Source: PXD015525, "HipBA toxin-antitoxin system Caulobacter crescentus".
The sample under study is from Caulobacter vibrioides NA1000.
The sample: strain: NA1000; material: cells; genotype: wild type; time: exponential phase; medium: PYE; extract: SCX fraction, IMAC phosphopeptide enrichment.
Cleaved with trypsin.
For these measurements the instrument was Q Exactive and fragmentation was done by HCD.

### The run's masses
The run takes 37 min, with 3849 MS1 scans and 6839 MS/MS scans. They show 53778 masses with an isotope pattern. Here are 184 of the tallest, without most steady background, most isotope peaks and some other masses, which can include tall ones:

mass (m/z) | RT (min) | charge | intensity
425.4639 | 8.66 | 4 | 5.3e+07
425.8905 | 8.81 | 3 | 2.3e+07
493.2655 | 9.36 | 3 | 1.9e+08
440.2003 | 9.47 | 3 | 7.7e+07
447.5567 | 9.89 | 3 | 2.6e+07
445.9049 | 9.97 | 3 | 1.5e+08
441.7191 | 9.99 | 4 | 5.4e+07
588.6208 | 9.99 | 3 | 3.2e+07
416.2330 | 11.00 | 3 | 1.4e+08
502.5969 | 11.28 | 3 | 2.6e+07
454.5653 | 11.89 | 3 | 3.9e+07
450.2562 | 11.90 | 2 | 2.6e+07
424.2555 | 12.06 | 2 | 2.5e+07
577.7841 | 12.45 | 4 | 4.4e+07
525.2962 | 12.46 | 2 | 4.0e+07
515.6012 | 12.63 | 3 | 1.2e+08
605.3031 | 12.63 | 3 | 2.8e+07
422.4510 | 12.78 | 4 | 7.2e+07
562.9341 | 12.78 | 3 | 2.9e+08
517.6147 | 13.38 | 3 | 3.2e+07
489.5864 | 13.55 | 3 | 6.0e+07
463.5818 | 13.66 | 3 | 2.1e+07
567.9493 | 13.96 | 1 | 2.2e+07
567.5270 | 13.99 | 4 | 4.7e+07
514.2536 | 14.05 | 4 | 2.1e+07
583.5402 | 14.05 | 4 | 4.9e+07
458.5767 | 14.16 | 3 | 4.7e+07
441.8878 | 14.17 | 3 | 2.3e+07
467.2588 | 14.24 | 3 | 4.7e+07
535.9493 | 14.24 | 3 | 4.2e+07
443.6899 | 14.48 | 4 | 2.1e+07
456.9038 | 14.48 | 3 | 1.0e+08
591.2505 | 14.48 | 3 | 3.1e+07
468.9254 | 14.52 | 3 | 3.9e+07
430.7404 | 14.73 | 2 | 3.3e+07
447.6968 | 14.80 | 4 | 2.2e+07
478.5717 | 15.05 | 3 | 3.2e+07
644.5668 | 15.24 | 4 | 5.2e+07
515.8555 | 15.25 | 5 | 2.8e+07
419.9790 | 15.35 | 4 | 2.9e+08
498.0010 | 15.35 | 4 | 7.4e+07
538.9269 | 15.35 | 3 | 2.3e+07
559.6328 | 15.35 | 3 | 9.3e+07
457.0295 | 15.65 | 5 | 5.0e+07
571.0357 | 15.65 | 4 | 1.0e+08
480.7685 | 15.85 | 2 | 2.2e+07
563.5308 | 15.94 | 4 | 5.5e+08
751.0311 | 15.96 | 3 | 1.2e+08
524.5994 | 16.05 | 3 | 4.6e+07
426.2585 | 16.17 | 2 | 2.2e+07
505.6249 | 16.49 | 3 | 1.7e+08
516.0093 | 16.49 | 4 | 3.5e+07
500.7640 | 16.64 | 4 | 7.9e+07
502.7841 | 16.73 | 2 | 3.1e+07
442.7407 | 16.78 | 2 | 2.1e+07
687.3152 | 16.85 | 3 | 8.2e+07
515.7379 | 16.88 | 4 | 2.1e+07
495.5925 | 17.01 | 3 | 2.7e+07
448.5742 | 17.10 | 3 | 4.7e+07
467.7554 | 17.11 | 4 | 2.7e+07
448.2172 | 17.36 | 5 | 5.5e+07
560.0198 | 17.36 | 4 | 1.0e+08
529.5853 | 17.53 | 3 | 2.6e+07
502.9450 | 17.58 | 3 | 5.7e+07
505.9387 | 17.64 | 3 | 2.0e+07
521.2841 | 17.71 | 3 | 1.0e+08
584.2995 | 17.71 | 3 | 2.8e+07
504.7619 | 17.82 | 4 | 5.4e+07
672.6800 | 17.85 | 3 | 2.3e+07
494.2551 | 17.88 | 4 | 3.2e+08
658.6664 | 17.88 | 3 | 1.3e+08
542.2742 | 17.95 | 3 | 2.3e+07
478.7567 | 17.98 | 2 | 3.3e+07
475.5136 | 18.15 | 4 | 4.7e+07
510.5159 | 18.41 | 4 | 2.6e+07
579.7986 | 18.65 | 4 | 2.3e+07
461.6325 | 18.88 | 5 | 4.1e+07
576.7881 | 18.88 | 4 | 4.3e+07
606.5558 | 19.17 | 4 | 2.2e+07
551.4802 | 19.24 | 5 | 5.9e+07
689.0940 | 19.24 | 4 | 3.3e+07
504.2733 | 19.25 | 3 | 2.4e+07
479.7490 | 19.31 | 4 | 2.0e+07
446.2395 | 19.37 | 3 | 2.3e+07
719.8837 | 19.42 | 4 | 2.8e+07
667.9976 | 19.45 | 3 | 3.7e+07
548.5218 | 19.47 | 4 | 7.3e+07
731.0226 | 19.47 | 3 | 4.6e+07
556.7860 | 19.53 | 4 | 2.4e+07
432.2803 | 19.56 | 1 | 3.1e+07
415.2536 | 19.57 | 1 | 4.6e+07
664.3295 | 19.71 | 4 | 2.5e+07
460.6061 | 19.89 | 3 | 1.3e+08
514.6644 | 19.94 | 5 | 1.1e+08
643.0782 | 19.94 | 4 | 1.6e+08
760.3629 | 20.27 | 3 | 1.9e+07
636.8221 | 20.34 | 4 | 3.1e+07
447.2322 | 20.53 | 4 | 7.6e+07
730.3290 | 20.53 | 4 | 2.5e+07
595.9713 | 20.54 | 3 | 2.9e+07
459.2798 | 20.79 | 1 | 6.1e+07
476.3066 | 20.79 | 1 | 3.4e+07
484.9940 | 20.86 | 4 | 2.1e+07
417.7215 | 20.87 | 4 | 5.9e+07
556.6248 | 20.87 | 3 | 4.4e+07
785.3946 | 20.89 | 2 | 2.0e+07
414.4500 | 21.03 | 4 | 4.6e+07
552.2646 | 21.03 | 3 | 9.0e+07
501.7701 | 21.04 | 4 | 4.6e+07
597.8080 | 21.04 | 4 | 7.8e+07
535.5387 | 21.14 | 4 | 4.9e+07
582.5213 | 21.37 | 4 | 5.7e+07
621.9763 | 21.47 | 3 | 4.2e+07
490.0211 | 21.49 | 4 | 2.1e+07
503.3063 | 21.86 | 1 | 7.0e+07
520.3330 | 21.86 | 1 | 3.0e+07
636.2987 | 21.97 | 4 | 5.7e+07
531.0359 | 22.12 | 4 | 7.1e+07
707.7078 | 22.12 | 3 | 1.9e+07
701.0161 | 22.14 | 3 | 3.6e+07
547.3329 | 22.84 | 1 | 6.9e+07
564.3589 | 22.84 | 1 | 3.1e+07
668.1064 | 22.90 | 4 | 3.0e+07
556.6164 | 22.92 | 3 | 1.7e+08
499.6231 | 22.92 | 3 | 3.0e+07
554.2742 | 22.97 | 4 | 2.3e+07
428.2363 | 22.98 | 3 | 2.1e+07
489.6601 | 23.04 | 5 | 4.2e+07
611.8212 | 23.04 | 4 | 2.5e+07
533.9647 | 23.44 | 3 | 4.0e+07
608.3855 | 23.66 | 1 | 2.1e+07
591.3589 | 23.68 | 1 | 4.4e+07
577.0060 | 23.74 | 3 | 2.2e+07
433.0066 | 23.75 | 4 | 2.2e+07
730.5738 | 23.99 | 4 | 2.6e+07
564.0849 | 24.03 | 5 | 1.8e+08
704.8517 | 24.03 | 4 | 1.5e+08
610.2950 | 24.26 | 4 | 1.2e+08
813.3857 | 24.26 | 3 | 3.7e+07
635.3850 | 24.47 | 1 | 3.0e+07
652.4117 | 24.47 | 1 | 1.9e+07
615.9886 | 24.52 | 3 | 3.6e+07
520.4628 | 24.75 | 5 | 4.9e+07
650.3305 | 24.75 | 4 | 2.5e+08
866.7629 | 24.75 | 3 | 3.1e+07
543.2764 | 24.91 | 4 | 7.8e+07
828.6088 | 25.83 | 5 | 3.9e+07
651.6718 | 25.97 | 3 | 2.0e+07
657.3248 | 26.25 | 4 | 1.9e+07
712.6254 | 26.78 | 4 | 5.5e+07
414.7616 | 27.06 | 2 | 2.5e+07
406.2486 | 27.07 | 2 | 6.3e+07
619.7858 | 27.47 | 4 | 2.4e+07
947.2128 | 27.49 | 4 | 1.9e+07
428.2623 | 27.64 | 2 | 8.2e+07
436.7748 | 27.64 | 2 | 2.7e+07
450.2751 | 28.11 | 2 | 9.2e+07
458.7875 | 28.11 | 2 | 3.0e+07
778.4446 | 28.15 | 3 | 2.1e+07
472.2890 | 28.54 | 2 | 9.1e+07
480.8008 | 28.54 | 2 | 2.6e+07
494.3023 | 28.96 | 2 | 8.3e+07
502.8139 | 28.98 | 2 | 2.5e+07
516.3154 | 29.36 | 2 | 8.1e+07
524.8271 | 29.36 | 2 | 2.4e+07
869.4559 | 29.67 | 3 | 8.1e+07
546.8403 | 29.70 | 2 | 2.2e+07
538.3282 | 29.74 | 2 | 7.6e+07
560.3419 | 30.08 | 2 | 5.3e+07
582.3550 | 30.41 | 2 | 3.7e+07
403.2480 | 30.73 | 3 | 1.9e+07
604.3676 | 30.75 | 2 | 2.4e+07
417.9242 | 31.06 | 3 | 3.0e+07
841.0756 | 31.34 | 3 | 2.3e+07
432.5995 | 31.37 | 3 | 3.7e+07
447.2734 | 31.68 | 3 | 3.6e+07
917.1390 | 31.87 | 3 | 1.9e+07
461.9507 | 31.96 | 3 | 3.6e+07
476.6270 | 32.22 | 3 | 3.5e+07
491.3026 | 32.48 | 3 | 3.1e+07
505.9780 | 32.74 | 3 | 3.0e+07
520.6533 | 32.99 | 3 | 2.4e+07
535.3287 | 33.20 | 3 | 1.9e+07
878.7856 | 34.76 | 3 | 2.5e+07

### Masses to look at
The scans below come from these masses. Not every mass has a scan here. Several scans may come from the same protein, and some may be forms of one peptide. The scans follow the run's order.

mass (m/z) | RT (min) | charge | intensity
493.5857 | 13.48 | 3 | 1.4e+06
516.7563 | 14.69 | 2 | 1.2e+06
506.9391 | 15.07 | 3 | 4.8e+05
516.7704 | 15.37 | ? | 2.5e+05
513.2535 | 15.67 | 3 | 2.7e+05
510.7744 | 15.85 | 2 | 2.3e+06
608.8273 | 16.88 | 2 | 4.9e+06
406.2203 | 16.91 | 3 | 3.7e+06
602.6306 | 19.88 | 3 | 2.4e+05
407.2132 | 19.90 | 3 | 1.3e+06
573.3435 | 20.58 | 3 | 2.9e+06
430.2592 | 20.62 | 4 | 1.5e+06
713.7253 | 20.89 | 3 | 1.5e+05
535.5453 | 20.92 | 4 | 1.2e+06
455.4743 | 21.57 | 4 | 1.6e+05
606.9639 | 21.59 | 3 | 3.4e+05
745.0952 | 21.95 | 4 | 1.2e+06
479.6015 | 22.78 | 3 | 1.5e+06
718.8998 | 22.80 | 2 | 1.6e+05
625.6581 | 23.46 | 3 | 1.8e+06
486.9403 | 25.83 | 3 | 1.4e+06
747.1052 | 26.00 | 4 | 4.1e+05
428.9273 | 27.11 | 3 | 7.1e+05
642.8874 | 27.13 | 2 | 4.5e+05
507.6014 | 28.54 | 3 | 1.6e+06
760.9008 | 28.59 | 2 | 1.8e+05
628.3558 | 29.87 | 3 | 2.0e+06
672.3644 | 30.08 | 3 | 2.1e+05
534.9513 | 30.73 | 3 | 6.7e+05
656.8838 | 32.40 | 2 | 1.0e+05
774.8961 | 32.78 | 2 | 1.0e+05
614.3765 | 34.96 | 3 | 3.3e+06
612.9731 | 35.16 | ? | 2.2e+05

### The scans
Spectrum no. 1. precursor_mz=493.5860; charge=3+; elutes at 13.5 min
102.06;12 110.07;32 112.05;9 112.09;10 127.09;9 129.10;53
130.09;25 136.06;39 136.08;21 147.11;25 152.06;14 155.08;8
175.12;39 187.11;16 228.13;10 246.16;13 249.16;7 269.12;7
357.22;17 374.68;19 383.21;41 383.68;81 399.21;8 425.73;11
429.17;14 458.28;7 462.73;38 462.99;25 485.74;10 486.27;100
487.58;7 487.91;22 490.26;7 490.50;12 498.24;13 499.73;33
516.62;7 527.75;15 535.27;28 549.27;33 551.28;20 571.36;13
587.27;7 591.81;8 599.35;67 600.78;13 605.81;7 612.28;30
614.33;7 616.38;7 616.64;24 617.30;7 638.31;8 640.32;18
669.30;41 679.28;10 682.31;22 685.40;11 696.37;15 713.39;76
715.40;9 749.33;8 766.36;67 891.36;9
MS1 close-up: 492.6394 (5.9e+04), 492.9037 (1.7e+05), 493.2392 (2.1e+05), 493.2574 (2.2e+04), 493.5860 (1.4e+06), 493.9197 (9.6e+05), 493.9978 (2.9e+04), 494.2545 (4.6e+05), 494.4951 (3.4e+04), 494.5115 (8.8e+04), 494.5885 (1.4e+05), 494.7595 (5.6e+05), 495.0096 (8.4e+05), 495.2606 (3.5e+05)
Ion assignments: y1 at 175.12, y2 at 246.16, y3 at 383.21, y4 at 498.24, y5 at 612.28, y6 at 669.30, y7 at 766.36, y7++ at 383.68, b3 at 357.22, b4 at 486.27, b5 at 599.35, b6 at 713.39, b11++ at 617.30, y7-NH3 at 749.33, y7-H2O++ at 374.68, b6-NH3 at 696.37, b8-NH3++ at 425.73, a5 at 571.36, a6 at 685.40, parent-H2O+++ at 487.58, parent-NH3+++ at 487.91, int(PG-CO) at 127.09, int(PG) at 155.08, int(LN) at 228.13, int(NPG) at 269.12, Imm-E at 102.06, Imm-H at 110.07, Imm-R-NH3 at 112.09
Hits:
- RSLELNPGNDHAR, probability 0.99

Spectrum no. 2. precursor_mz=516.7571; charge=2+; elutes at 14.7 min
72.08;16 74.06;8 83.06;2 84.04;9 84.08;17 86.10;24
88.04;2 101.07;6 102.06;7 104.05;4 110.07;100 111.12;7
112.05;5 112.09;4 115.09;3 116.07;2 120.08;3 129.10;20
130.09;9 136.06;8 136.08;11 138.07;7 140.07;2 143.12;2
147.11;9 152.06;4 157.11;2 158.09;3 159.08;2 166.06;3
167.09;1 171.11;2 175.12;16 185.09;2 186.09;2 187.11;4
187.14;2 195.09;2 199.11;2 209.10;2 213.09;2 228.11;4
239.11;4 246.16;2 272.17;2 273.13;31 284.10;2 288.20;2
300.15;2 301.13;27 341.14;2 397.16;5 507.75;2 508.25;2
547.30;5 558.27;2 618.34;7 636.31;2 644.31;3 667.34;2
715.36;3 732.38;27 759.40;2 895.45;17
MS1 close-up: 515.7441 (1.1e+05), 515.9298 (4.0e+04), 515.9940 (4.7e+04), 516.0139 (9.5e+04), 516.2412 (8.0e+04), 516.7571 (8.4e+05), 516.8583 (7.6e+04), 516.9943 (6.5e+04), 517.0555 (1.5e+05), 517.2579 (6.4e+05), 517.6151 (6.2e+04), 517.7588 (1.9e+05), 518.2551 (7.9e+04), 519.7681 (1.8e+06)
Ion assignments: y1 at 175.12, y2 at 246.16, y5 at 547.30, y6 at 618.34, y7 at 732.38, y8 at 895.45, b2 at 301.13, y1-H2O at 157.11, y1-NH3 at 158.09, y7-NH3 at 715.36, b3-H2O at 397.16, a2 at 273.13, parent-H2O++ at 507.75, int(GL-CO) at 143.12, int(GL) at 171.11, int(NA) at 186.09, Imm-L/I at 86.10, Imm-M at 104.05, Imm-H at 110.07, Imm-R-NH3 at 112.09, Imm-Y at 136.08
Hits:
- HYNAGLMAR, probability 0.99

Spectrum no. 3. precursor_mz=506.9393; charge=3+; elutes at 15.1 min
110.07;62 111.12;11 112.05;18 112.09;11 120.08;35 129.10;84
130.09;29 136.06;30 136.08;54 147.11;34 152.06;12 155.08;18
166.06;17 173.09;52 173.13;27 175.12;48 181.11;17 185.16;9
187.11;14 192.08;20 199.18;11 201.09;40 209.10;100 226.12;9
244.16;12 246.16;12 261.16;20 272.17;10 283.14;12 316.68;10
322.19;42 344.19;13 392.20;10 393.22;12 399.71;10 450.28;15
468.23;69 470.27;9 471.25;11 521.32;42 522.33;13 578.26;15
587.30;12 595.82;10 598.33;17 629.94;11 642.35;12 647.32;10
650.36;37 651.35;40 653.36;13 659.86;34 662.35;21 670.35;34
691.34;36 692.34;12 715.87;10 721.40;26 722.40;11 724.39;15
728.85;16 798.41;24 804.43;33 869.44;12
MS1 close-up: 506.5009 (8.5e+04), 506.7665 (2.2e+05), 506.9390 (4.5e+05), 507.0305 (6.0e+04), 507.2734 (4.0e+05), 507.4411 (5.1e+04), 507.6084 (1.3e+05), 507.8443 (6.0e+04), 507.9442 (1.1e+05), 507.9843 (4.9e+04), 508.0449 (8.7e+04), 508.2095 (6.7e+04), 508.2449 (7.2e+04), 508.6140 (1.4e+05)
Ion assignments: y1 at 147.11, y3 at 450.28, y4 at 521.32, y5 at 650.36, y6 at 721.40, y11++ at 659.86, y12++ at 724.39, b2 at 201.09, b4 at 470.27, b6 at 670.35, b7 at 798.41, b7++ at 399.71, b8 at 869.44, y1-H2O at 129.10, y1-NH3 at 130.09, y5-H2O++ at 316.68, y11-NH3++ at 651.35, y12-NH3++ at 715.87, a2 at 173.09, Imm-R-NH3 at 112.09, Imm-F at 120.08
Hits:
- AELRAEQAEAFRK, probability 0.99

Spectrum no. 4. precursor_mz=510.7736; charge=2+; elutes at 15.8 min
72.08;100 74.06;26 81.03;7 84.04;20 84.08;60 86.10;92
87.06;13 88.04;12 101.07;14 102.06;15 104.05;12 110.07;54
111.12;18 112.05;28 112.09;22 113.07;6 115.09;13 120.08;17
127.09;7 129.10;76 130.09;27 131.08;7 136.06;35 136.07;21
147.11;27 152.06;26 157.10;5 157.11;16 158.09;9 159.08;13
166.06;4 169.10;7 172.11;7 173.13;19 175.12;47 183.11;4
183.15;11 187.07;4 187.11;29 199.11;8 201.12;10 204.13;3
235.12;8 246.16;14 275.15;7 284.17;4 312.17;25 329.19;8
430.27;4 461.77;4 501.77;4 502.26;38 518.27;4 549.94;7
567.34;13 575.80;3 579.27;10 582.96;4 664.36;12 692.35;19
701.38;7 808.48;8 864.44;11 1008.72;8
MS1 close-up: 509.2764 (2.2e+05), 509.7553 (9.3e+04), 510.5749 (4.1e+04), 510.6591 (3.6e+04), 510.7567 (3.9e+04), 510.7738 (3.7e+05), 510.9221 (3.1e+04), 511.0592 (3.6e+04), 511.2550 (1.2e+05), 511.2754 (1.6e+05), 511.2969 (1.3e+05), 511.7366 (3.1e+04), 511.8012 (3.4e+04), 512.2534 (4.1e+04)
Ion assignments: y1 at 175.12, y3 at 329.19, y7 at 701.38, y8 at 864.44, b5 at 579.27, b6 at 692.35, y1-H2O at 157.11, y1-NH3 at 158.09, y3-NH3 at 312.17, a6 at 664.36, parent-H2O++ at 501.77, parent-NH3++ at 502.26, Imm-L/I at 86.10, Imm-M at 104.05, Imm-R-NH3 at 112.09, Imm-Y at 136.07
Hits:
- RYMGALPGR, probability 0.99

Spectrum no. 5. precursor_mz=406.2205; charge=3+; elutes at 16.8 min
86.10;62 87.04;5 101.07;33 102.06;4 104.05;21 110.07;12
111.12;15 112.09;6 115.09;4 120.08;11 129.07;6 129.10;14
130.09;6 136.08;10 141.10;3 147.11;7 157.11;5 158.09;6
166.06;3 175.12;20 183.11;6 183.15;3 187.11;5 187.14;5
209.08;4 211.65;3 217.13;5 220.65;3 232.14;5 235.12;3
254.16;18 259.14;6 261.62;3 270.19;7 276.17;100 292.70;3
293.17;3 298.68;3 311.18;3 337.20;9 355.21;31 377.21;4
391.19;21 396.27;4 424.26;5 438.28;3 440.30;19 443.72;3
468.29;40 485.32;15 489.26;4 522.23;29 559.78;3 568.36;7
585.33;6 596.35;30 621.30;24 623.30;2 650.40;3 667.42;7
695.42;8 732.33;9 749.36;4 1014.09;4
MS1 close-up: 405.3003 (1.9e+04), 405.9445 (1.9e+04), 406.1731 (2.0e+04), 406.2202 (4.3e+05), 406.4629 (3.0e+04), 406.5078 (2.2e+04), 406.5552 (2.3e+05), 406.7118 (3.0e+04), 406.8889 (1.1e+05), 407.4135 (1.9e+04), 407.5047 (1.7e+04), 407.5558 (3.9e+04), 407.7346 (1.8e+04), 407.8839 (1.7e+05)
Ion assignments: y1 at 175.12, y2 at 276.17, y3 at 391.19, y4 at 522.23, y4++ at 261.62, y5 at 621.30, y6 at 749.36, b2 at 254.16, b3 at 355.21, b4 at 468.29, b5 at 596.35, b5++ at 298.68, b6 at 695.42, y1-H2O at 157.11, y1-NH3 at 158.09, y2-NH3 at 259.14, y6-NH3 at 732.33, b3-H2O at 337.20, a4 at 440.30, a5 at 568.36, a6 at 667.42, Imm-L/I at 86.10, Imm-Q at 101.07, Imm-M at 104.05, Imm-R-NH3 at 112.09
Hits:
- RPTIQVMDTR, probability 0.65
- RPTLQVMDTR, probability 0.30
I/L variants: identical fragment masses.

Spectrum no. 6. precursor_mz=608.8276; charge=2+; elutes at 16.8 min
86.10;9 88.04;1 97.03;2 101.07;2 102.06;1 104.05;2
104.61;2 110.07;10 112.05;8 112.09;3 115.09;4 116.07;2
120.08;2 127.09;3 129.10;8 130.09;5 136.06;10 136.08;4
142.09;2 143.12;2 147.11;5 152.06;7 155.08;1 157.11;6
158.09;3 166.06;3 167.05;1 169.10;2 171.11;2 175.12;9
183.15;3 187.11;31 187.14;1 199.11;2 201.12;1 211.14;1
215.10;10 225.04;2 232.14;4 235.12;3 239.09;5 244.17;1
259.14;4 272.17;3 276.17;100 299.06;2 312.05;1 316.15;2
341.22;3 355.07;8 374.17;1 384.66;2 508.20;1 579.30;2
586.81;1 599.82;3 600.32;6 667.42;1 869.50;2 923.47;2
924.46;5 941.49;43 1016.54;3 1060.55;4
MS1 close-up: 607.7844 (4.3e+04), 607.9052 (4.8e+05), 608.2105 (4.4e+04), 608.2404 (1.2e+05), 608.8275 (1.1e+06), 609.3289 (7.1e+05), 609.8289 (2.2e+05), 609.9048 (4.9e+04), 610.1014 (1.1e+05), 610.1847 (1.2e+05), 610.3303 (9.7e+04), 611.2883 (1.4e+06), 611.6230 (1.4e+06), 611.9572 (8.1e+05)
Ion assignments: y1 at 175.12, y2 at 276.17, y9 at 1060.55, b8 at 941.49, y1-H2O at 157.11, y1-NH3 at 158.09, y2-NH3 at 259.14, y3-NH3 at 374.17, b8-H2O at 923.47, b8-NH3 at 924.46, parent-H2O++ at 599.82, parent-NH3++ at 600.32, int(PT-CO) at 171.11, int(PT) at 199.11, int(IQV) at 341.22, Imm-L/I at 86.10, Imm-D at 88.04, Imm-Q at 101.07, Imm-M at 104.05, Imm-R-NH3 at 112.09
Hits:
- RPTIQVMDTR, probability 0.60
- RPTLQVMDTR, probability 0.30
I/L variants: identical fragment masses.

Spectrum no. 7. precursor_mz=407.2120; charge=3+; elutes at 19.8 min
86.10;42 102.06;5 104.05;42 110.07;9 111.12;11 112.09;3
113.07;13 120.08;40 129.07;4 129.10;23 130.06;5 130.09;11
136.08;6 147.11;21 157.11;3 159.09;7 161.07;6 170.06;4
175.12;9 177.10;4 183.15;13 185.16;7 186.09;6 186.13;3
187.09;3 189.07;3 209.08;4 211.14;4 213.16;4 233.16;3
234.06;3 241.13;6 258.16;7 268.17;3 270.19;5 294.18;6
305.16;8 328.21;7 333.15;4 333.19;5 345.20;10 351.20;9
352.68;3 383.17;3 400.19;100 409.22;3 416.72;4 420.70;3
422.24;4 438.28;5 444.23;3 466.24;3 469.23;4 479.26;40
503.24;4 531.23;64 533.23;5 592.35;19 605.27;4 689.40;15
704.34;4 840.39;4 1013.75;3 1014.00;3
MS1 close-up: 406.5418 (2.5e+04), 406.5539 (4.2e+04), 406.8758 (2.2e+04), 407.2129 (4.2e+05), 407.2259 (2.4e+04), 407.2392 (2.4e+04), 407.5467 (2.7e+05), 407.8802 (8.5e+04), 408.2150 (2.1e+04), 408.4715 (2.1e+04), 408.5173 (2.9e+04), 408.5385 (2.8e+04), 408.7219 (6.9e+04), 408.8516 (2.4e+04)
Ion assignments: y1 at 147.11, y2 at 294.18, y3 at 351.20, y4 at 422.24, y5 at 479.26, y6 at 592.35, y7 at 689.40, y7++ at 345.20, b4 at 400.19, b5 at 531.23, y1-H2O at 129.10, y1-NH3 at 130.09, y3-H2O at 333.19, b4-NH3 at 383.17, a5 at 503.24, int(GA) at 129.07, int(PL-CO) at 183.15, int(GAG) at 186.09, int(PL) at 211.14, int(PLG) at 268.17, int(GAGF) at 333.15, Imm-L/I at 86.10, Imm-M at 104.05, Imm-R-NH3 at 112.09, Imm-F at 120.08
Hits:
- RGADMPLGAGFK, probability 0.99

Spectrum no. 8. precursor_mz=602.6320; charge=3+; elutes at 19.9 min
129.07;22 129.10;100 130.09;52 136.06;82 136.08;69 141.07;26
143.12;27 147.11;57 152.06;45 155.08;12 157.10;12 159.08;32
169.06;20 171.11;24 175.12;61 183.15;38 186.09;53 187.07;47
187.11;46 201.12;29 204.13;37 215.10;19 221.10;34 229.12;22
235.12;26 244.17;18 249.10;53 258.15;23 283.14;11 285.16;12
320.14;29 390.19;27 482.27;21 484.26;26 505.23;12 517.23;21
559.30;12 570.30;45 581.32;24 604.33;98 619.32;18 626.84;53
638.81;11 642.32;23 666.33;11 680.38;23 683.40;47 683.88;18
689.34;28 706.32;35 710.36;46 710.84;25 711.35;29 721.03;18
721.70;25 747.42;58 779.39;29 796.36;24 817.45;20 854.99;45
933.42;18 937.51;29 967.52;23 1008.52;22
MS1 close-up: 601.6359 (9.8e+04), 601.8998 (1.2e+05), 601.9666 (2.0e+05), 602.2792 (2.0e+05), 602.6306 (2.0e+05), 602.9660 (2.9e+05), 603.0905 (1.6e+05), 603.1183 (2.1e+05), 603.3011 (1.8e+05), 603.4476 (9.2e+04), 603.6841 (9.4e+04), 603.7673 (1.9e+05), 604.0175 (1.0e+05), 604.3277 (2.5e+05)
Ion assignments: y1 at 147.11, y5 at 559.30, y9 at 967.52, y9++ at 484.26, y14++ at 779.39, b2 at 249.10, b3 at 320.14, b9++ at 517.23, y1-H2O at 129.10, y1-NH3 at 130.09, b3-NH3++ at 152.06, a2 at 221.10, Imm-Y at 136.08
Hits:
- (pyro)-QHAYNLEHGITPESVK, probability 0.90

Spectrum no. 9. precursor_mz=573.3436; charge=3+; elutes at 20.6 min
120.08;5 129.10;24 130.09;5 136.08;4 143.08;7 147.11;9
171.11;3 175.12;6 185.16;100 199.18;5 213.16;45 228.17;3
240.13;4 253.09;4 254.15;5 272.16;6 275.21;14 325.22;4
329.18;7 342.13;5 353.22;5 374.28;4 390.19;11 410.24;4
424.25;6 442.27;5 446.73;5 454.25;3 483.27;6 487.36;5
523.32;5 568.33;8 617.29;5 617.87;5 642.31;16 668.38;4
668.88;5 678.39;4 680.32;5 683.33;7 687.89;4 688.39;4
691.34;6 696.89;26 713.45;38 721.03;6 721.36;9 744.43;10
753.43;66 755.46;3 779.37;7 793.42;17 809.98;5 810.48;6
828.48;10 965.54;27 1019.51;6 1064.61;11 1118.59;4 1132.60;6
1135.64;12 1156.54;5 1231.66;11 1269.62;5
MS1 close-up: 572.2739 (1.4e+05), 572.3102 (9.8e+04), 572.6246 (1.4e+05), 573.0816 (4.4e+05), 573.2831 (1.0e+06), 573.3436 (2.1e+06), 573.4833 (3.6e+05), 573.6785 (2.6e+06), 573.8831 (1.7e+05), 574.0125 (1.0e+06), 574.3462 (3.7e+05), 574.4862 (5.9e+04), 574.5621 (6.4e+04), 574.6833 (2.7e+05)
Ion assignments: y1 at 147.11, y2 at 275.21, y3 at 374.28, y4 at 487.36, y6 at 713.45, y7 at 828.48, y8 at 965.54, y8++ at 483.27, y9 at 1064.61, y10 at 1135.64, y10++ at 568.33, y12++ at 668.38, y13++ at 696.89, y14++ at 753.43, y15++ at 809.98, b2 at 213.16, b12 at 1231.66, y1-H2O at 129.10, y1-NH3 at 130.09, y13-H2O++ at 687.89, y14-H2O++ at 744.43, a2 at 185.16, int(LG) at 171.11, int(VK) at 228.17, int(HD) at 253.09, int(LGT-H2O) at 254.15, int(LGT) at 272.16, int(GTVA) at 329.18, int(DPE) at 342.13, y12++ iso1 at 668.88, y13-H2O++ iso1 at 688.39, y15++ iso1 at 810.48
Hits:
- VILGTVAVHDPELVKK, probability 0.99

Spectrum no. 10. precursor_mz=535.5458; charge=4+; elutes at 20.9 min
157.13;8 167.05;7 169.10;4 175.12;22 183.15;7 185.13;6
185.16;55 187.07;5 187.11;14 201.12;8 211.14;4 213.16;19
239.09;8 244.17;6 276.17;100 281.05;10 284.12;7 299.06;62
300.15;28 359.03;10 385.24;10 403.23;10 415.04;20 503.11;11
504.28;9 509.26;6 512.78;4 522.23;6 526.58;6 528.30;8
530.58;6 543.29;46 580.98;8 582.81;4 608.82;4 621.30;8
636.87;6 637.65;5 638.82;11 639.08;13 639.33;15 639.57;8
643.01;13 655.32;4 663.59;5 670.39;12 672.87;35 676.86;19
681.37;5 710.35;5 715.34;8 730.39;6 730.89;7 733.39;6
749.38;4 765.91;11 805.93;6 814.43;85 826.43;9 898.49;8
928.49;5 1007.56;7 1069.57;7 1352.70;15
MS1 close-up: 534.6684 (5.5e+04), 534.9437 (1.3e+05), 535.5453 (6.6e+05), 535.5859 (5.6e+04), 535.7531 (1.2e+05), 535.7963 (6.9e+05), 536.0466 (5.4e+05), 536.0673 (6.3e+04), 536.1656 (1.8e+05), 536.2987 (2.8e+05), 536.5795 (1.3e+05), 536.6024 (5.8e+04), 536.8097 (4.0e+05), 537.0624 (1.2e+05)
Ion assignments: y1 at 175.12, y2 at 276.17, y4 at 522.23, y5 at 621.30, y10++ at 608.82, y11++ at 672.87, y12++ at 730.39, y13++ at 765.91, y14++ at 814.43, y14+++ at 543.29, y15+++ at 580.98, y16++ at 928.49, y17+++ at 643.01, b2 at 213.16, a2 at 185.16, int(LA-CO) at 157.13, int(PA) at 169.10, int(IP-CO) at 183.15, int(LA) at 185.13, int(AD) at 187.07, int(IP) at 211.14, int(PAD) at 284.12, int(LAD) at 300.15, y12++ iso1 at 730.89
Hits:
- VLADIPADKRPTIQVMDTR, probability 0.99

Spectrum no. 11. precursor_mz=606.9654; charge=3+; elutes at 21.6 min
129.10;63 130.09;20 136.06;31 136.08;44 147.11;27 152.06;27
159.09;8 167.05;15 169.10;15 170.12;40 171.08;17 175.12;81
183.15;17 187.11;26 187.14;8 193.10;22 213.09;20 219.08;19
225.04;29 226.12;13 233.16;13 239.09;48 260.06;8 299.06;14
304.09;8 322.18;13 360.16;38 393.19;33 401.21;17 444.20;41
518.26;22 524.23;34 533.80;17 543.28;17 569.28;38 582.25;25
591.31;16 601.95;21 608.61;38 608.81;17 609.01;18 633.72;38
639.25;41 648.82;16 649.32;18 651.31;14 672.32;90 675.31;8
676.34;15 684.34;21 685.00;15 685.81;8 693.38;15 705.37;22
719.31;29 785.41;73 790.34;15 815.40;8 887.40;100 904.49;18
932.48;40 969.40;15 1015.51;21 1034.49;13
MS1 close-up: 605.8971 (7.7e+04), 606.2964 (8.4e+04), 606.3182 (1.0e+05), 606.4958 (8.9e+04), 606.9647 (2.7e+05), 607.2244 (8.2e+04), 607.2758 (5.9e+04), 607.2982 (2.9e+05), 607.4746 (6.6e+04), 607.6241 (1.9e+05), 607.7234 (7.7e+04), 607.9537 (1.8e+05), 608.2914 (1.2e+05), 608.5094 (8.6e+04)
Ion assignments: y1 at 175.12, y4 at 582.25, y5 at 719.31, y5++ at 360.16, y6 at 790.34, y7 at 887.40, y7++ at 444.20, b5 at 543.28, b6 at 672.32, b7 at 785.41, b8 at 932.48, a8 at 904.49, Imm-Y at 136.08
Hits:
- RGDTIEIFPAHYEDR, probability 0.99

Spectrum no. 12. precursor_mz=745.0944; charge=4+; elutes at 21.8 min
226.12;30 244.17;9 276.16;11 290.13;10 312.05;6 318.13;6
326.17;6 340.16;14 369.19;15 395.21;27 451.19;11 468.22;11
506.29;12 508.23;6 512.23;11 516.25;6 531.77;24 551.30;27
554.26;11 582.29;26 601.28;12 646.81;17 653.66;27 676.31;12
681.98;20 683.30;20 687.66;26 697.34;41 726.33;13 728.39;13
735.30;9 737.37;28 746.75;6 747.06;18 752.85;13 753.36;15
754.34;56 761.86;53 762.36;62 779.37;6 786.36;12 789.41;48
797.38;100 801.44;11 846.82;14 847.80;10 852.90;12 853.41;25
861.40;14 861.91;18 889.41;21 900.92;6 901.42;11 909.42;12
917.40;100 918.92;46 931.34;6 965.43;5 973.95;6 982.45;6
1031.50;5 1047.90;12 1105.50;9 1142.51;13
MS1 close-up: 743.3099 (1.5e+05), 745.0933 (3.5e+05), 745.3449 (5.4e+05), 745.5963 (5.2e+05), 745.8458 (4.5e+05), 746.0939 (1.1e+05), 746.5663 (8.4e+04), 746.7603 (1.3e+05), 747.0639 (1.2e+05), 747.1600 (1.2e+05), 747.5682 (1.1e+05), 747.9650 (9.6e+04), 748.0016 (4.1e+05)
Ion assignments: y4 at 551.30, y4++ at 276.16, y6 at 737.37, y6++ at 369.19, y9++ at 531.77, y10++ at 582.29, y11++ at 646.81, y12++ at 697.34, y13++ at 761.86, y13+++ at 508.23, y14++ at 797.38, y15++ at 861.40, y17++ at 982.45, y18+++ at 687.66, b2 at 318.13, b4 at 554.26, b5 at 683.30, b6 at 754.34, b7 at 917.40, b9 at 1142.51, y13-H2O++ at 752.85, y15-NH3++ at 852.90, y16-H2O++ at 909.42, y17-NH3++ at 973.95, a2 at 290.13, int(PQ) at 226.12, int(PLD) at 326.17, int(PQN) at 340.16, int(PQNQ) at 468.22, int(PLDAD) at 512.23, y13++ iso1 at 762.36, y15++ iso1 at 861.91
Hits:
- MWVHEAYPQNQAETETPLDADYGRR, probability 0.99

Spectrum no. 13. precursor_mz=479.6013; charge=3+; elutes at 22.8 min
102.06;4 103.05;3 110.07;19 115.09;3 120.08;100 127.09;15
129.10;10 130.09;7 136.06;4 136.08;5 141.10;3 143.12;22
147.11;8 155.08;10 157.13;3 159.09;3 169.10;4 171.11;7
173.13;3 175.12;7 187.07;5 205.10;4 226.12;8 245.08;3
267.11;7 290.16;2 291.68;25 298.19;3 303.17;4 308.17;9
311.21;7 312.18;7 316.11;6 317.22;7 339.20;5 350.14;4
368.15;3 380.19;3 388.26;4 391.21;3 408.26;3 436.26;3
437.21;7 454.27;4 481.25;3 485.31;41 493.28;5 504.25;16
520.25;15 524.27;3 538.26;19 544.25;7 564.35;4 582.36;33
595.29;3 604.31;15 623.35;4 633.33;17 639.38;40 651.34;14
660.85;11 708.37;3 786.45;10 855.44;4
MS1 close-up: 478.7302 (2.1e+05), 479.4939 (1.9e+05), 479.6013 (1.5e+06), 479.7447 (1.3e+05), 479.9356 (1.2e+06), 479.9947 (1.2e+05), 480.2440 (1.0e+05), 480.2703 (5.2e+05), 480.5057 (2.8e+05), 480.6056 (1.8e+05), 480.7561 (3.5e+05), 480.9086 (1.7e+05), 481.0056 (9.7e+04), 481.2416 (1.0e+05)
Ion assignments: y1 at 147.11, y3 at 317.22, y4 at 388.26, y5 at 485.31, y6 at 582.36, y6++ at 291.68, y7 at 639.38, y8 at 786.45, b2 at 171.11, b3 at 308.17, b4 at 437.21, b5 at 538.26, b6 at 651.34, b8 at 855.44, y1-H2O at 129.10, y1-NH3 at 130.09, b3-H2O at 290.16, b5-H2O at 520.25, b6-H2O at 633.33, a2 at 143.12, int(GP-CO) at 127.09, int(PA-CO) at 141.10, int(GP) at 155.08, int(PA) at 169.10, int(FG) at 205.10, int(PAG) at 226.12, int(HE) at 267.11, int(PAGL) at 339.20, int(HET-H2O) at 350.14, int(HET) at 368.15, int(PPAGL) at 436.26, Imm-E at 102.06, Imm-H at 110.07, Imm-F at 120.08
Hits:
- AVHETLFGPPAGLK, probability 0.99

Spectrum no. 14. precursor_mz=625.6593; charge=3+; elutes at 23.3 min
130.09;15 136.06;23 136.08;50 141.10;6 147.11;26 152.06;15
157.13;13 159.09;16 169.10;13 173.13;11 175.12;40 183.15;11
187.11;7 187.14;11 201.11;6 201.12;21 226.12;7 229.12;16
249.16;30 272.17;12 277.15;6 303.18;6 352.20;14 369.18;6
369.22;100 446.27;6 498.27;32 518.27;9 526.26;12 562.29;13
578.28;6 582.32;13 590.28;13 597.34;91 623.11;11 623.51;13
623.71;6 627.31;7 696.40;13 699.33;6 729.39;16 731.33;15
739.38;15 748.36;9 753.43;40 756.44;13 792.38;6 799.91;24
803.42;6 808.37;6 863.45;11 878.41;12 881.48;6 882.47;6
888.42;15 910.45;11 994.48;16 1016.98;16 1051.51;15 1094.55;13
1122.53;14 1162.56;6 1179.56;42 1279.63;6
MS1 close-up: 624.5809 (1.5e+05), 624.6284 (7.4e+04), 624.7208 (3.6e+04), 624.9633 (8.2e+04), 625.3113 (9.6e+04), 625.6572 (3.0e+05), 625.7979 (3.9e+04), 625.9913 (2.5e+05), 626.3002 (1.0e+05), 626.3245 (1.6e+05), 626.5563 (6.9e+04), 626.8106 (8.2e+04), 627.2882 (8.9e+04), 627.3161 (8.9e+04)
Ion assignments: y1 at 175.12, y2 at 272.17, y3 at 369.22, y4 at 498.27, y5 at 597.34, y6 at 696.40, y7 at 753.43, y9 at 881.48, y15++ at 799.91, b2 at 277.15, b7 at 863.45, b8 at 994.48, b9 at 1051.51, b9++ at 526.26, b10 at 1122.53, b11 at 1179.56, b11++ at 590.28, y3-NH3 at 352.20, a2 at 249.16, a10 at 1094.55, int(VE-CO) at 201.12, int(VE) at 229.12, Imm-Y at 136.08
Hits:
- YIERPFGMGAGVVEPPR, probability 0.99

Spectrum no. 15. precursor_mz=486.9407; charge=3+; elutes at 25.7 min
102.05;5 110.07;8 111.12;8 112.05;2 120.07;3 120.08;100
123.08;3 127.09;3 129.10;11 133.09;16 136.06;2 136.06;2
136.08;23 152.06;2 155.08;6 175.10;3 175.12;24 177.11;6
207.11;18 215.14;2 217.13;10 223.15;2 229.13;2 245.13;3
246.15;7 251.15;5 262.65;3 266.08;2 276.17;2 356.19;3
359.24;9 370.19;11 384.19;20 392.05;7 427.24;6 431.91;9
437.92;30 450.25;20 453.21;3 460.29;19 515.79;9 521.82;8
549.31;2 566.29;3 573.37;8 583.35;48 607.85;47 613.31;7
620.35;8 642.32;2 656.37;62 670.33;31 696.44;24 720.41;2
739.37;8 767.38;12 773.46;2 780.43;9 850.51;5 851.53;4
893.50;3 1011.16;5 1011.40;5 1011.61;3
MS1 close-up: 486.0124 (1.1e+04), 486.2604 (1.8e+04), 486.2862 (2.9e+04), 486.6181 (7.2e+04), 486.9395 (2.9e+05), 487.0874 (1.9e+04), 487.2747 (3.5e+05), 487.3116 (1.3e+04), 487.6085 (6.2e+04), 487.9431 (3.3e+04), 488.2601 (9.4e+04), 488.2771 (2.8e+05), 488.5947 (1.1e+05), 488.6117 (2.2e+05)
Ion assignments: y1 at 175.12, y2 at 246.15, y3 at 359.24, y4 at 460.29, y5 at 573.37, y7 at 773.46, y9++ at 521.82, y11++ at 607.85, y12++ at 656.37, y12+++ at 437.92, b2 at 245.13, y2-NH3 at 229.13, a2 at 217.13, int(PG-CO) at 127.09, int(PG) at 155.08, int(LT) at 215.14, Imm-E at 102.05, Imm-F at 120.08
Hits:
- FPGDRLAELTLAR, probability 0.99

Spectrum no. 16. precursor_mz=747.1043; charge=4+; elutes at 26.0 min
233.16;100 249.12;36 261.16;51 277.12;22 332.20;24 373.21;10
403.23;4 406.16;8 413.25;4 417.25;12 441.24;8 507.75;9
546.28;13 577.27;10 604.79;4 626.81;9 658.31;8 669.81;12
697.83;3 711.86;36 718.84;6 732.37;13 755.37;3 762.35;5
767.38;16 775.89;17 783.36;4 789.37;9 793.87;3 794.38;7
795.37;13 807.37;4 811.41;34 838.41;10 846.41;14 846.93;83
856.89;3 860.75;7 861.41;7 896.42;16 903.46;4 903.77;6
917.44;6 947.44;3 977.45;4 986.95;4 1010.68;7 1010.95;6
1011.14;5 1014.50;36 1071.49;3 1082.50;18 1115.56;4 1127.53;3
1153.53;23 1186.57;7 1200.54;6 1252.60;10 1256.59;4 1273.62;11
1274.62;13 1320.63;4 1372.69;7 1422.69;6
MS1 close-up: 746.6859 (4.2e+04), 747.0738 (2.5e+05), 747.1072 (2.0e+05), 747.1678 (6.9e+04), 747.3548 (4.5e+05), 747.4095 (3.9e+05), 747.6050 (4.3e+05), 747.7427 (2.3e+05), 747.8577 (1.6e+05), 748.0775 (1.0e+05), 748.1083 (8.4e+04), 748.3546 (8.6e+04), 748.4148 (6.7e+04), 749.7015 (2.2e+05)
Ion assignments: y3 at 417.25, y4 at 546.28, y5 at 732.37, y6 at 846.41, y7 at 917.44, y8 at 1014.50, y8++ at 507.75, y9 at 1115.56, y10 at 1186.57, y11 at 1273.62, y12 at 1372.69, y13++ at 755.37, y22+++ at 860.75, y23+++ at 903.77, b2 at 277.12, b3 at 406.16, b13++ at 807.37, b14++ at 856.89, b20++ at 1127.53, y11-NH3 at 1256.59, y16-H2O++ at 903.46, b17-H2O++ at 977.45, a2 at 249.12, y11 iso1 at 1274.62
Hits:
- FEEWDAMRPQSVHVSATPANWELER, probability 0.99

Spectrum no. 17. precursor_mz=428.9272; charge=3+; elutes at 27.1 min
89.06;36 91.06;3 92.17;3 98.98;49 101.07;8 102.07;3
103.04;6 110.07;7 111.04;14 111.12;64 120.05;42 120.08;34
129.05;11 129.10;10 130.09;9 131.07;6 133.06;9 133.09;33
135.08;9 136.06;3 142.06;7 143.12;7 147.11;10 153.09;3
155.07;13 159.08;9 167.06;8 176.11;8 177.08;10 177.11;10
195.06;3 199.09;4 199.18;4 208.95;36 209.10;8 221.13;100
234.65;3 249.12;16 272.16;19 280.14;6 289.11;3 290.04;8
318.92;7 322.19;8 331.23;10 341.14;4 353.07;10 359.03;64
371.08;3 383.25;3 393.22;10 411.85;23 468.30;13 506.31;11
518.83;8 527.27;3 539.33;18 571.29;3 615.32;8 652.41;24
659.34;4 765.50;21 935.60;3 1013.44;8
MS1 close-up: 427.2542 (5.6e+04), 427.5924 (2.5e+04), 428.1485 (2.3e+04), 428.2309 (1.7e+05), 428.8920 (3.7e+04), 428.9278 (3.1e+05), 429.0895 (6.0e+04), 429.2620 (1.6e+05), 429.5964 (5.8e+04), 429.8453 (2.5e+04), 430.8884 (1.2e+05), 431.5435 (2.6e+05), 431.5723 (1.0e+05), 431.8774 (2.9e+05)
Ion assignments: y1 at 147.11, y3 at 331.23, y4 at 468.30, y4++ at 234.65, y5 at 539.33, y6 at 652.41, y7 at 765.50, y7++ at 383.25, y9 at 935.60, y10++ at 518.83, b2 at 249.12, y1-H2O at 129.10, y1-NH3 at 130.09, a2 at 221.13, int(TGL) at 272.16, int(AHA) at 280.14, int(LAH) at 322.19, int(LAHA) at 393.22, Imm-H at 110.07, Imm-F at 120.08
Hits:
- TFTGLLLAHAIK, probability 0.99

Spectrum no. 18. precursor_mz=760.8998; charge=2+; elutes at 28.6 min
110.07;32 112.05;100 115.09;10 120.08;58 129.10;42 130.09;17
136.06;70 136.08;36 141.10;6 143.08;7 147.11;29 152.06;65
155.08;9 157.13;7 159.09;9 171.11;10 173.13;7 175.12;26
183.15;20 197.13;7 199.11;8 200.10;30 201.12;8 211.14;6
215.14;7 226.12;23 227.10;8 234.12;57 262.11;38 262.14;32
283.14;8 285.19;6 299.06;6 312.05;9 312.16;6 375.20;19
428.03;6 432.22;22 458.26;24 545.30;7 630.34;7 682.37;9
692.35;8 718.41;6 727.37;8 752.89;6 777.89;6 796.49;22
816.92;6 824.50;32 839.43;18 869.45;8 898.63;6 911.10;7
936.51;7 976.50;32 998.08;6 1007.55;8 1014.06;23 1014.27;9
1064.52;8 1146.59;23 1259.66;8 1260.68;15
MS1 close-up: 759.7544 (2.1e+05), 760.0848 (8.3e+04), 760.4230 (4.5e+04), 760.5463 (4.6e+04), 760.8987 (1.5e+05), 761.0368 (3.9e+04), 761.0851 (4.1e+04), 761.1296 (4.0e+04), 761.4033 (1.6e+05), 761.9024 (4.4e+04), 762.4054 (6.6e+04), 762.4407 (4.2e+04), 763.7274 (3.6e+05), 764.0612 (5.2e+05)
Ion assignments: y1 at 147.11, y2 at 262.14, y4 at 458.26, y6 at 692.35, y7 at 839.43, y10 at 1146.59, b2 at 262.11, b3 at 375.20, b4 at 432.22, b5 at 545.30, b6 at 682.37, b8 at 976.50, b11 at 1259.66, b11++ at 630.34, y1-H2O at 129.10, y1-NH3 at 130.09, a2 at 234.12, int(PVD) at 312.16, Imm-H at 110.07, Imm-F at 120.08
Hits:
- NFIGIHFFSPVDK, probability 0.99

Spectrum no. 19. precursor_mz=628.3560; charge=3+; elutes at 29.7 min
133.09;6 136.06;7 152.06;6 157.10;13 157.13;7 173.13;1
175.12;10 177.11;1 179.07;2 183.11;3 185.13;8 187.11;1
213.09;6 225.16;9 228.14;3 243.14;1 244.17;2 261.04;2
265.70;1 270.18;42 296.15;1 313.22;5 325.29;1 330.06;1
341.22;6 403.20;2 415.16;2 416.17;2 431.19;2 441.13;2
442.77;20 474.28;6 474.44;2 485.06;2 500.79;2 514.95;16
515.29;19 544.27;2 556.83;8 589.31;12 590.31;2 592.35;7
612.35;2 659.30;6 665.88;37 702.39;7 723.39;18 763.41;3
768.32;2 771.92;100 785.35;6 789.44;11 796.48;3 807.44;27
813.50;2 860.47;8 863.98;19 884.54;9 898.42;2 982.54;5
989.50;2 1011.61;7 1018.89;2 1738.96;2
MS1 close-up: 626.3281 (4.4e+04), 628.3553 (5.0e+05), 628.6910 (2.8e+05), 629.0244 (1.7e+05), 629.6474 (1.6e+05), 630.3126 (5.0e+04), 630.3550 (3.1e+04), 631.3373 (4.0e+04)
Ion assignments: y1 at 175.12, y7 at 813.50, y8 at 884.54, y8++ at 442.77, y10++ at 556.83, y11++ at 592.35, y12++ at 665.88, y13++ at 723.39, y14++ at 771.92, y15++ at 807.44, y16++ at 863.98, b2 at 157.10, b3 at 270.18, b4 at 341.22, y7-NH3 at 796.48, y9-NH3 at 982.54, y14-NH3++ at 763.41, a4 at 313.22, int(LA-CO) at 157.13, int(LA) at 185.13, int(PD) at 213.09, int(APDF) at 431.19, int(PDFALD) at 659.30
Hits:
- GVLAPDFALDAGLAQLRR, probability 0.99

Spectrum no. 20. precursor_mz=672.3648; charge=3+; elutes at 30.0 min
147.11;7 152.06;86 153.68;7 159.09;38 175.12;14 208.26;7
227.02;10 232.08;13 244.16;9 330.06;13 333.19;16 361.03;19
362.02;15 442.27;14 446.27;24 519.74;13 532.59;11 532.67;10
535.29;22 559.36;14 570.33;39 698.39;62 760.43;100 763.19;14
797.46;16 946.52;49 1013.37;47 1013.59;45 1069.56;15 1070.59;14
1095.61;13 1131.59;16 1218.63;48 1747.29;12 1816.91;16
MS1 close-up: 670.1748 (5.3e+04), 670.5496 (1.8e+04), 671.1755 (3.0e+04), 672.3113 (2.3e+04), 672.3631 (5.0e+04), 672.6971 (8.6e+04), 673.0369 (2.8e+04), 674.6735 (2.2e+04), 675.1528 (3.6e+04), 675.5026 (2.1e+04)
Ion assignments: y1 at 175.12, y3 at 333.19, y4 at 446.27, y5 at 559.36, y7 at 760.43, y8 at 946.52, y10 at 1131.59, y11 at 1218.63, b4 at 442.27, b5 at 570.33, b6 at 698.39, b7 at 797.46, b10 at 1069.56, b10++ at 535.29, Imm-W at 159.09
Hits:
- RTAIQQVSNAWSNLLASR, probability 0.99

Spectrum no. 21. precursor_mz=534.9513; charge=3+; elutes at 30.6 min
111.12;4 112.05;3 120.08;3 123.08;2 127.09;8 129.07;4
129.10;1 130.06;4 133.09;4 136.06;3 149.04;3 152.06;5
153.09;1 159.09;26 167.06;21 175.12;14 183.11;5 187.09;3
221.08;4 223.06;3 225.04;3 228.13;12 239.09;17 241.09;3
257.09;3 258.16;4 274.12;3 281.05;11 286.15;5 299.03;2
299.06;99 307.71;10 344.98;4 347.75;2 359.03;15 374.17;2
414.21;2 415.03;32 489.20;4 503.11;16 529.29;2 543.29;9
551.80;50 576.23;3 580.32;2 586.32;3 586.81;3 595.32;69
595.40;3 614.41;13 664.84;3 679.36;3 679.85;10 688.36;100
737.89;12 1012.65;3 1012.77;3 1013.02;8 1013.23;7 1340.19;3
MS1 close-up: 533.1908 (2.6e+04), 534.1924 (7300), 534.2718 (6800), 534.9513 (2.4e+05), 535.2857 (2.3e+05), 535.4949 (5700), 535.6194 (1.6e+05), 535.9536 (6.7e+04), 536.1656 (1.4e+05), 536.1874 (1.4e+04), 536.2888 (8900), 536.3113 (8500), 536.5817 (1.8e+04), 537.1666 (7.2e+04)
Ion assignments: y1 at 175.12, y5 at 614.41, y5++ at 307.71, y9++ at 551.80, y10++ at 595.32, y11++ at 688.36, y12++ at 737.89, b2 at 129.07, b3 at 228.13, b4 at 414.21, y9-NH3++ at 543.29, y11-NH3++ at 679.85, int(VW-CO) at 258.16, int(WS) at 274.12, int(VW) at 286.15, int(PFE) at 374.17, int(PFED) at 489.20, Imm-F at 120.08, Imm-W at 159.09
Hits:
- GAVWSPFEDILGRR, probability 0.90

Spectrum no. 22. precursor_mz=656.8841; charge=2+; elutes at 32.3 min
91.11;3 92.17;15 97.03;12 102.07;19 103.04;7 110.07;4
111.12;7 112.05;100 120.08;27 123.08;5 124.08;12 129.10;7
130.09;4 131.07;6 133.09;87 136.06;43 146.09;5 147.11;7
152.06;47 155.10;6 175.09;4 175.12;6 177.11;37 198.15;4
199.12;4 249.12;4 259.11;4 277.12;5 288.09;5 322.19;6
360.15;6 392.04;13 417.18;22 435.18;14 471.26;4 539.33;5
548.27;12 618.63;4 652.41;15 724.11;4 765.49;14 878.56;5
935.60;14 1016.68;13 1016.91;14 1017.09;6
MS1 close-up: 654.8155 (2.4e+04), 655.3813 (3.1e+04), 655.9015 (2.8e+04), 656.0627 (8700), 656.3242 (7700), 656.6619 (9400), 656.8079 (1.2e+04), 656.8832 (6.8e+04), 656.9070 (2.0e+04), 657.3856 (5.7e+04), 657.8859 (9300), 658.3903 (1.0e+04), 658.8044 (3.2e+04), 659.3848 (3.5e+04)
Relative to scan 17, the neutral mass is about 27.99 Da heavier. Shared peaks include scan 17's y1, y5, y6, y7 and y9. Moved by the same mass: that scan's b2 to 277.12.
Ion assignments: y1 at 147.11, y5 at 539.33, y6 at 652.41, y7 at 765.49, y8 at 878.56, y9 at 935.60, b2 at 277.12, b4 at 435.18, b5 at 548.27, y1-H2O at 129.10, y1-NH3 at 130.09, b2-H2O at 259.11, b3-H2O at 360.15, b4-H2O at 417.18, a2 at 249.12, int(LAH) at 322.19, Imm-H at 110.07, Imm-F at 120.08
Hits:
- (fo)-TFTGLLLAHAIK, probability 0.90

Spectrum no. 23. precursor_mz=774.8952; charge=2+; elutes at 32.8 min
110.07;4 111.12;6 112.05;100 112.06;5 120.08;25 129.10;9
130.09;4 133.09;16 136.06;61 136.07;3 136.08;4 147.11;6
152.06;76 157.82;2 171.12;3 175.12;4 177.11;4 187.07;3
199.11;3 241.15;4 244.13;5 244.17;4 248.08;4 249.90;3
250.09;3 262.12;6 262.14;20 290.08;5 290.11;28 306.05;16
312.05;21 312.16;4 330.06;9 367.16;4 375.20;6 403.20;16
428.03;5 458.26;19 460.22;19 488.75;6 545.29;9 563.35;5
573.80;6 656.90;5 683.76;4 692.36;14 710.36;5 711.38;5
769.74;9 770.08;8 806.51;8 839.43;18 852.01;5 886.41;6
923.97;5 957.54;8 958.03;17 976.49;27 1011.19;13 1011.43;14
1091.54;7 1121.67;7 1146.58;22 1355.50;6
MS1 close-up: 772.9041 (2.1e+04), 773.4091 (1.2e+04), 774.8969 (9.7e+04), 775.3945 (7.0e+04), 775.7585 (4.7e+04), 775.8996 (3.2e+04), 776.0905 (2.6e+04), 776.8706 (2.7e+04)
Compared with scan 18, this peptide measures about 27.99 Da heavier. The peaks in common include that scan's y1, y2, y4, y6, y7 and y10. Shifted by that mass: scan 18's b2 to 290.11, b3 to 403.20, b4 to 460.22, b6 to 710.36.
Ion assignments: y1 at 147.11, y2 at 262.14, y4 at 458.26, y5 at 545.29, y6 at 692.36, y7 at 839.43, y8 at 976.49, y8++ at 488.75, y10 at 1146.58, y10++ at 573.80, b2 at 290.11, b3 at 403.20, b4 at 460.22, b6 at 710.36, b9 at 1091.54, y1-H2O at 129.10, y1-NH3 at 130.09, y2-H2O at 244.13, a2 at 262.12, a3 at 375.20, int(PVD) at 312.16, Imm-H at 110.07, Imm-F at 120.08
Hits:
- (fo)-NFIGIHFFSPVDK, probability 0.90

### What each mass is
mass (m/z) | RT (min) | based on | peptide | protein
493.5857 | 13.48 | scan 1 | RSLELNPGNDHAR | Beta-lactamase (A0A0H3C672)
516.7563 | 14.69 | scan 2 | HYNAGLMAR | Beta-lactamase (A0A0H3C672)
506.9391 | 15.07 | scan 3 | AELRAEQAEAFRK | uvrB
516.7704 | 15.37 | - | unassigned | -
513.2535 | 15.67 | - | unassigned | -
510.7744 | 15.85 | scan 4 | RYMGALPGR | MA superfamily peptidase (A0A0H3C6I6)
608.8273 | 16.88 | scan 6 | RPTIQVMDTR (I or L uncertain) | Peptidyl-prolyl cis-trans isomerase (A0A0H3C9Y1)
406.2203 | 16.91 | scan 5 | RPTIQVMDTR (I or L uncertain) | Peptidyl-prolyl cis-trans isomerase (A0A0H3C9Y1)
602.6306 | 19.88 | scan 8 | (pyro)-QHAYNLEHGITPESVK | uvrB
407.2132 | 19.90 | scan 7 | RGADMPLGAGFK | Peptidyl-prolyl cis-trans isomerase (A0A0H3C9Y1)
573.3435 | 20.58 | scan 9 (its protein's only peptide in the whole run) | VILGTVAVHDPELVKK | hisA (rests on one peptide)
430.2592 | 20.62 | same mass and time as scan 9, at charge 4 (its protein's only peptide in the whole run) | VILGTVAVHDPELVKK | hisA (rests on one peptide)
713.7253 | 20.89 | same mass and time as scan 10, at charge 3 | VLADIPADKRPTIQVMDTR | Peptidyl-prolyl cis-trans isomerase (A0A0H3C9Y1)
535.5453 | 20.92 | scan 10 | VLADIPADKRPTIQVMDTR | Peptidyl-prolyl cis-trans isomerase (A0A0H3C9Y1)
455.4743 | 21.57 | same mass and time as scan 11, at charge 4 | RGDTIEIFPAHYEDR | uvrB
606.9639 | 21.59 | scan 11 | RGDTIEIFPAHYEDR | uvrB
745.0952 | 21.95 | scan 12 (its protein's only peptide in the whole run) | MWVHEAYPQNQAETETPLDADYGRR | Undecaprenyl-phosphomannose:protein mannosyltransferase (A0A0H3C413) (rests on one peptide)
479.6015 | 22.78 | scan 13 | AVHETLFGPPAGLK | Beta-lactamase (A0A0H3C672)
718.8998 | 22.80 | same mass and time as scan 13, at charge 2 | AVHETLFGPPAGLK | Beta-lactamase (A0A0H3C672)
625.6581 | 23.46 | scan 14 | YIERPFGMGAGVVEPPR | Beta-lactamase (A0A0H3C672)
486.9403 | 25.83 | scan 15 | FPGDRLAELTLAR | MA superfamily peptidase (A0A0H3C6I6)
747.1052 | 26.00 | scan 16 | FEEWDAMRPQSVHVSATPANWELER | uvrB
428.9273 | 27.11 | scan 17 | TFTGLLLAHAIK | Beta-lactamase (A0A0H3C672)
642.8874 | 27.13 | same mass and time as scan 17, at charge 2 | TFTGLLLAHAIK | Beta-lactamase (A0A0H3C672)
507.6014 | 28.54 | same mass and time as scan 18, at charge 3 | NFIGIHFFSPVDK | Multifunctional fatty acid oxidation complex subunit alpha FadJ (A0A0H3C4F3)
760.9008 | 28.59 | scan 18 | NFIGIHFFSPVDK | Multifunctional fatty acid oxidation complex subunit alpha FadJ (A0A0H3C4F3)
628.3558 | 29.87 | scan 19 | GVLAPDFALDAGLAQLRR | DUF885 domain-containing protein (A0A0H3C9R8)
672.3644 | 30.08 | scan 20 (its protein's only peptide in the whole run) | RTAIQQVSNAWSNLLASR | rsaFb (rests on one peptide)
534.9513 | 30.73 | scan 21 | GAVWSPFEDILGRR | MA superfamily peptidase (A0A0H3C6I6)
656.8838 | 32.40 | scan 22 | (fo)-TFTGLLLAHAIK | Beta-lactamase (A0A0H3C672)
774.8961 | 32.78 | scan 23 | (fo)-NFIGIHFFSPVDK | Multifunctional fatty acid oxidation complex subunit alpha FadJ (A0A0H3C4F3)
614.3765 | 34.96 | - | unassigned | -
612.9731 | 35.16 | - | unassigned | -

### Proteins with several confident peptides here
- Scans 1, 2, 13, 14, 17 and 22: 5 peptides of Beta-lactamase (CCNA_00611, A0A0H3C672). These scans cover residues 66-74, 93-104, 225-241, 365-378 and 469-481 of its 490 residues.
- Scans 3, 8, 11 and 16: 4 peptides of UvrABC system protein B (uvrB, A0A0H3CCA9). These scans cover residues 238-252, 421-445, 621-636 and 734-746 of its 749 residues.
- Scans 4, 15 and 21: 3 peptides of MA superfamily peptidase (CCNA_01122, A0A0H3C6I6). These scans cover residues 184-197, 264-272 and 327-339 of its 511 residues.
- Scans 5, 6, 7 and 10: 3 peptides of Peptidyl-prolyl cis-trans isomerase (CCNA_01653, A0A0H3C9Y1). These scans cover residues 113-124 and 228-246 of its 277 residues.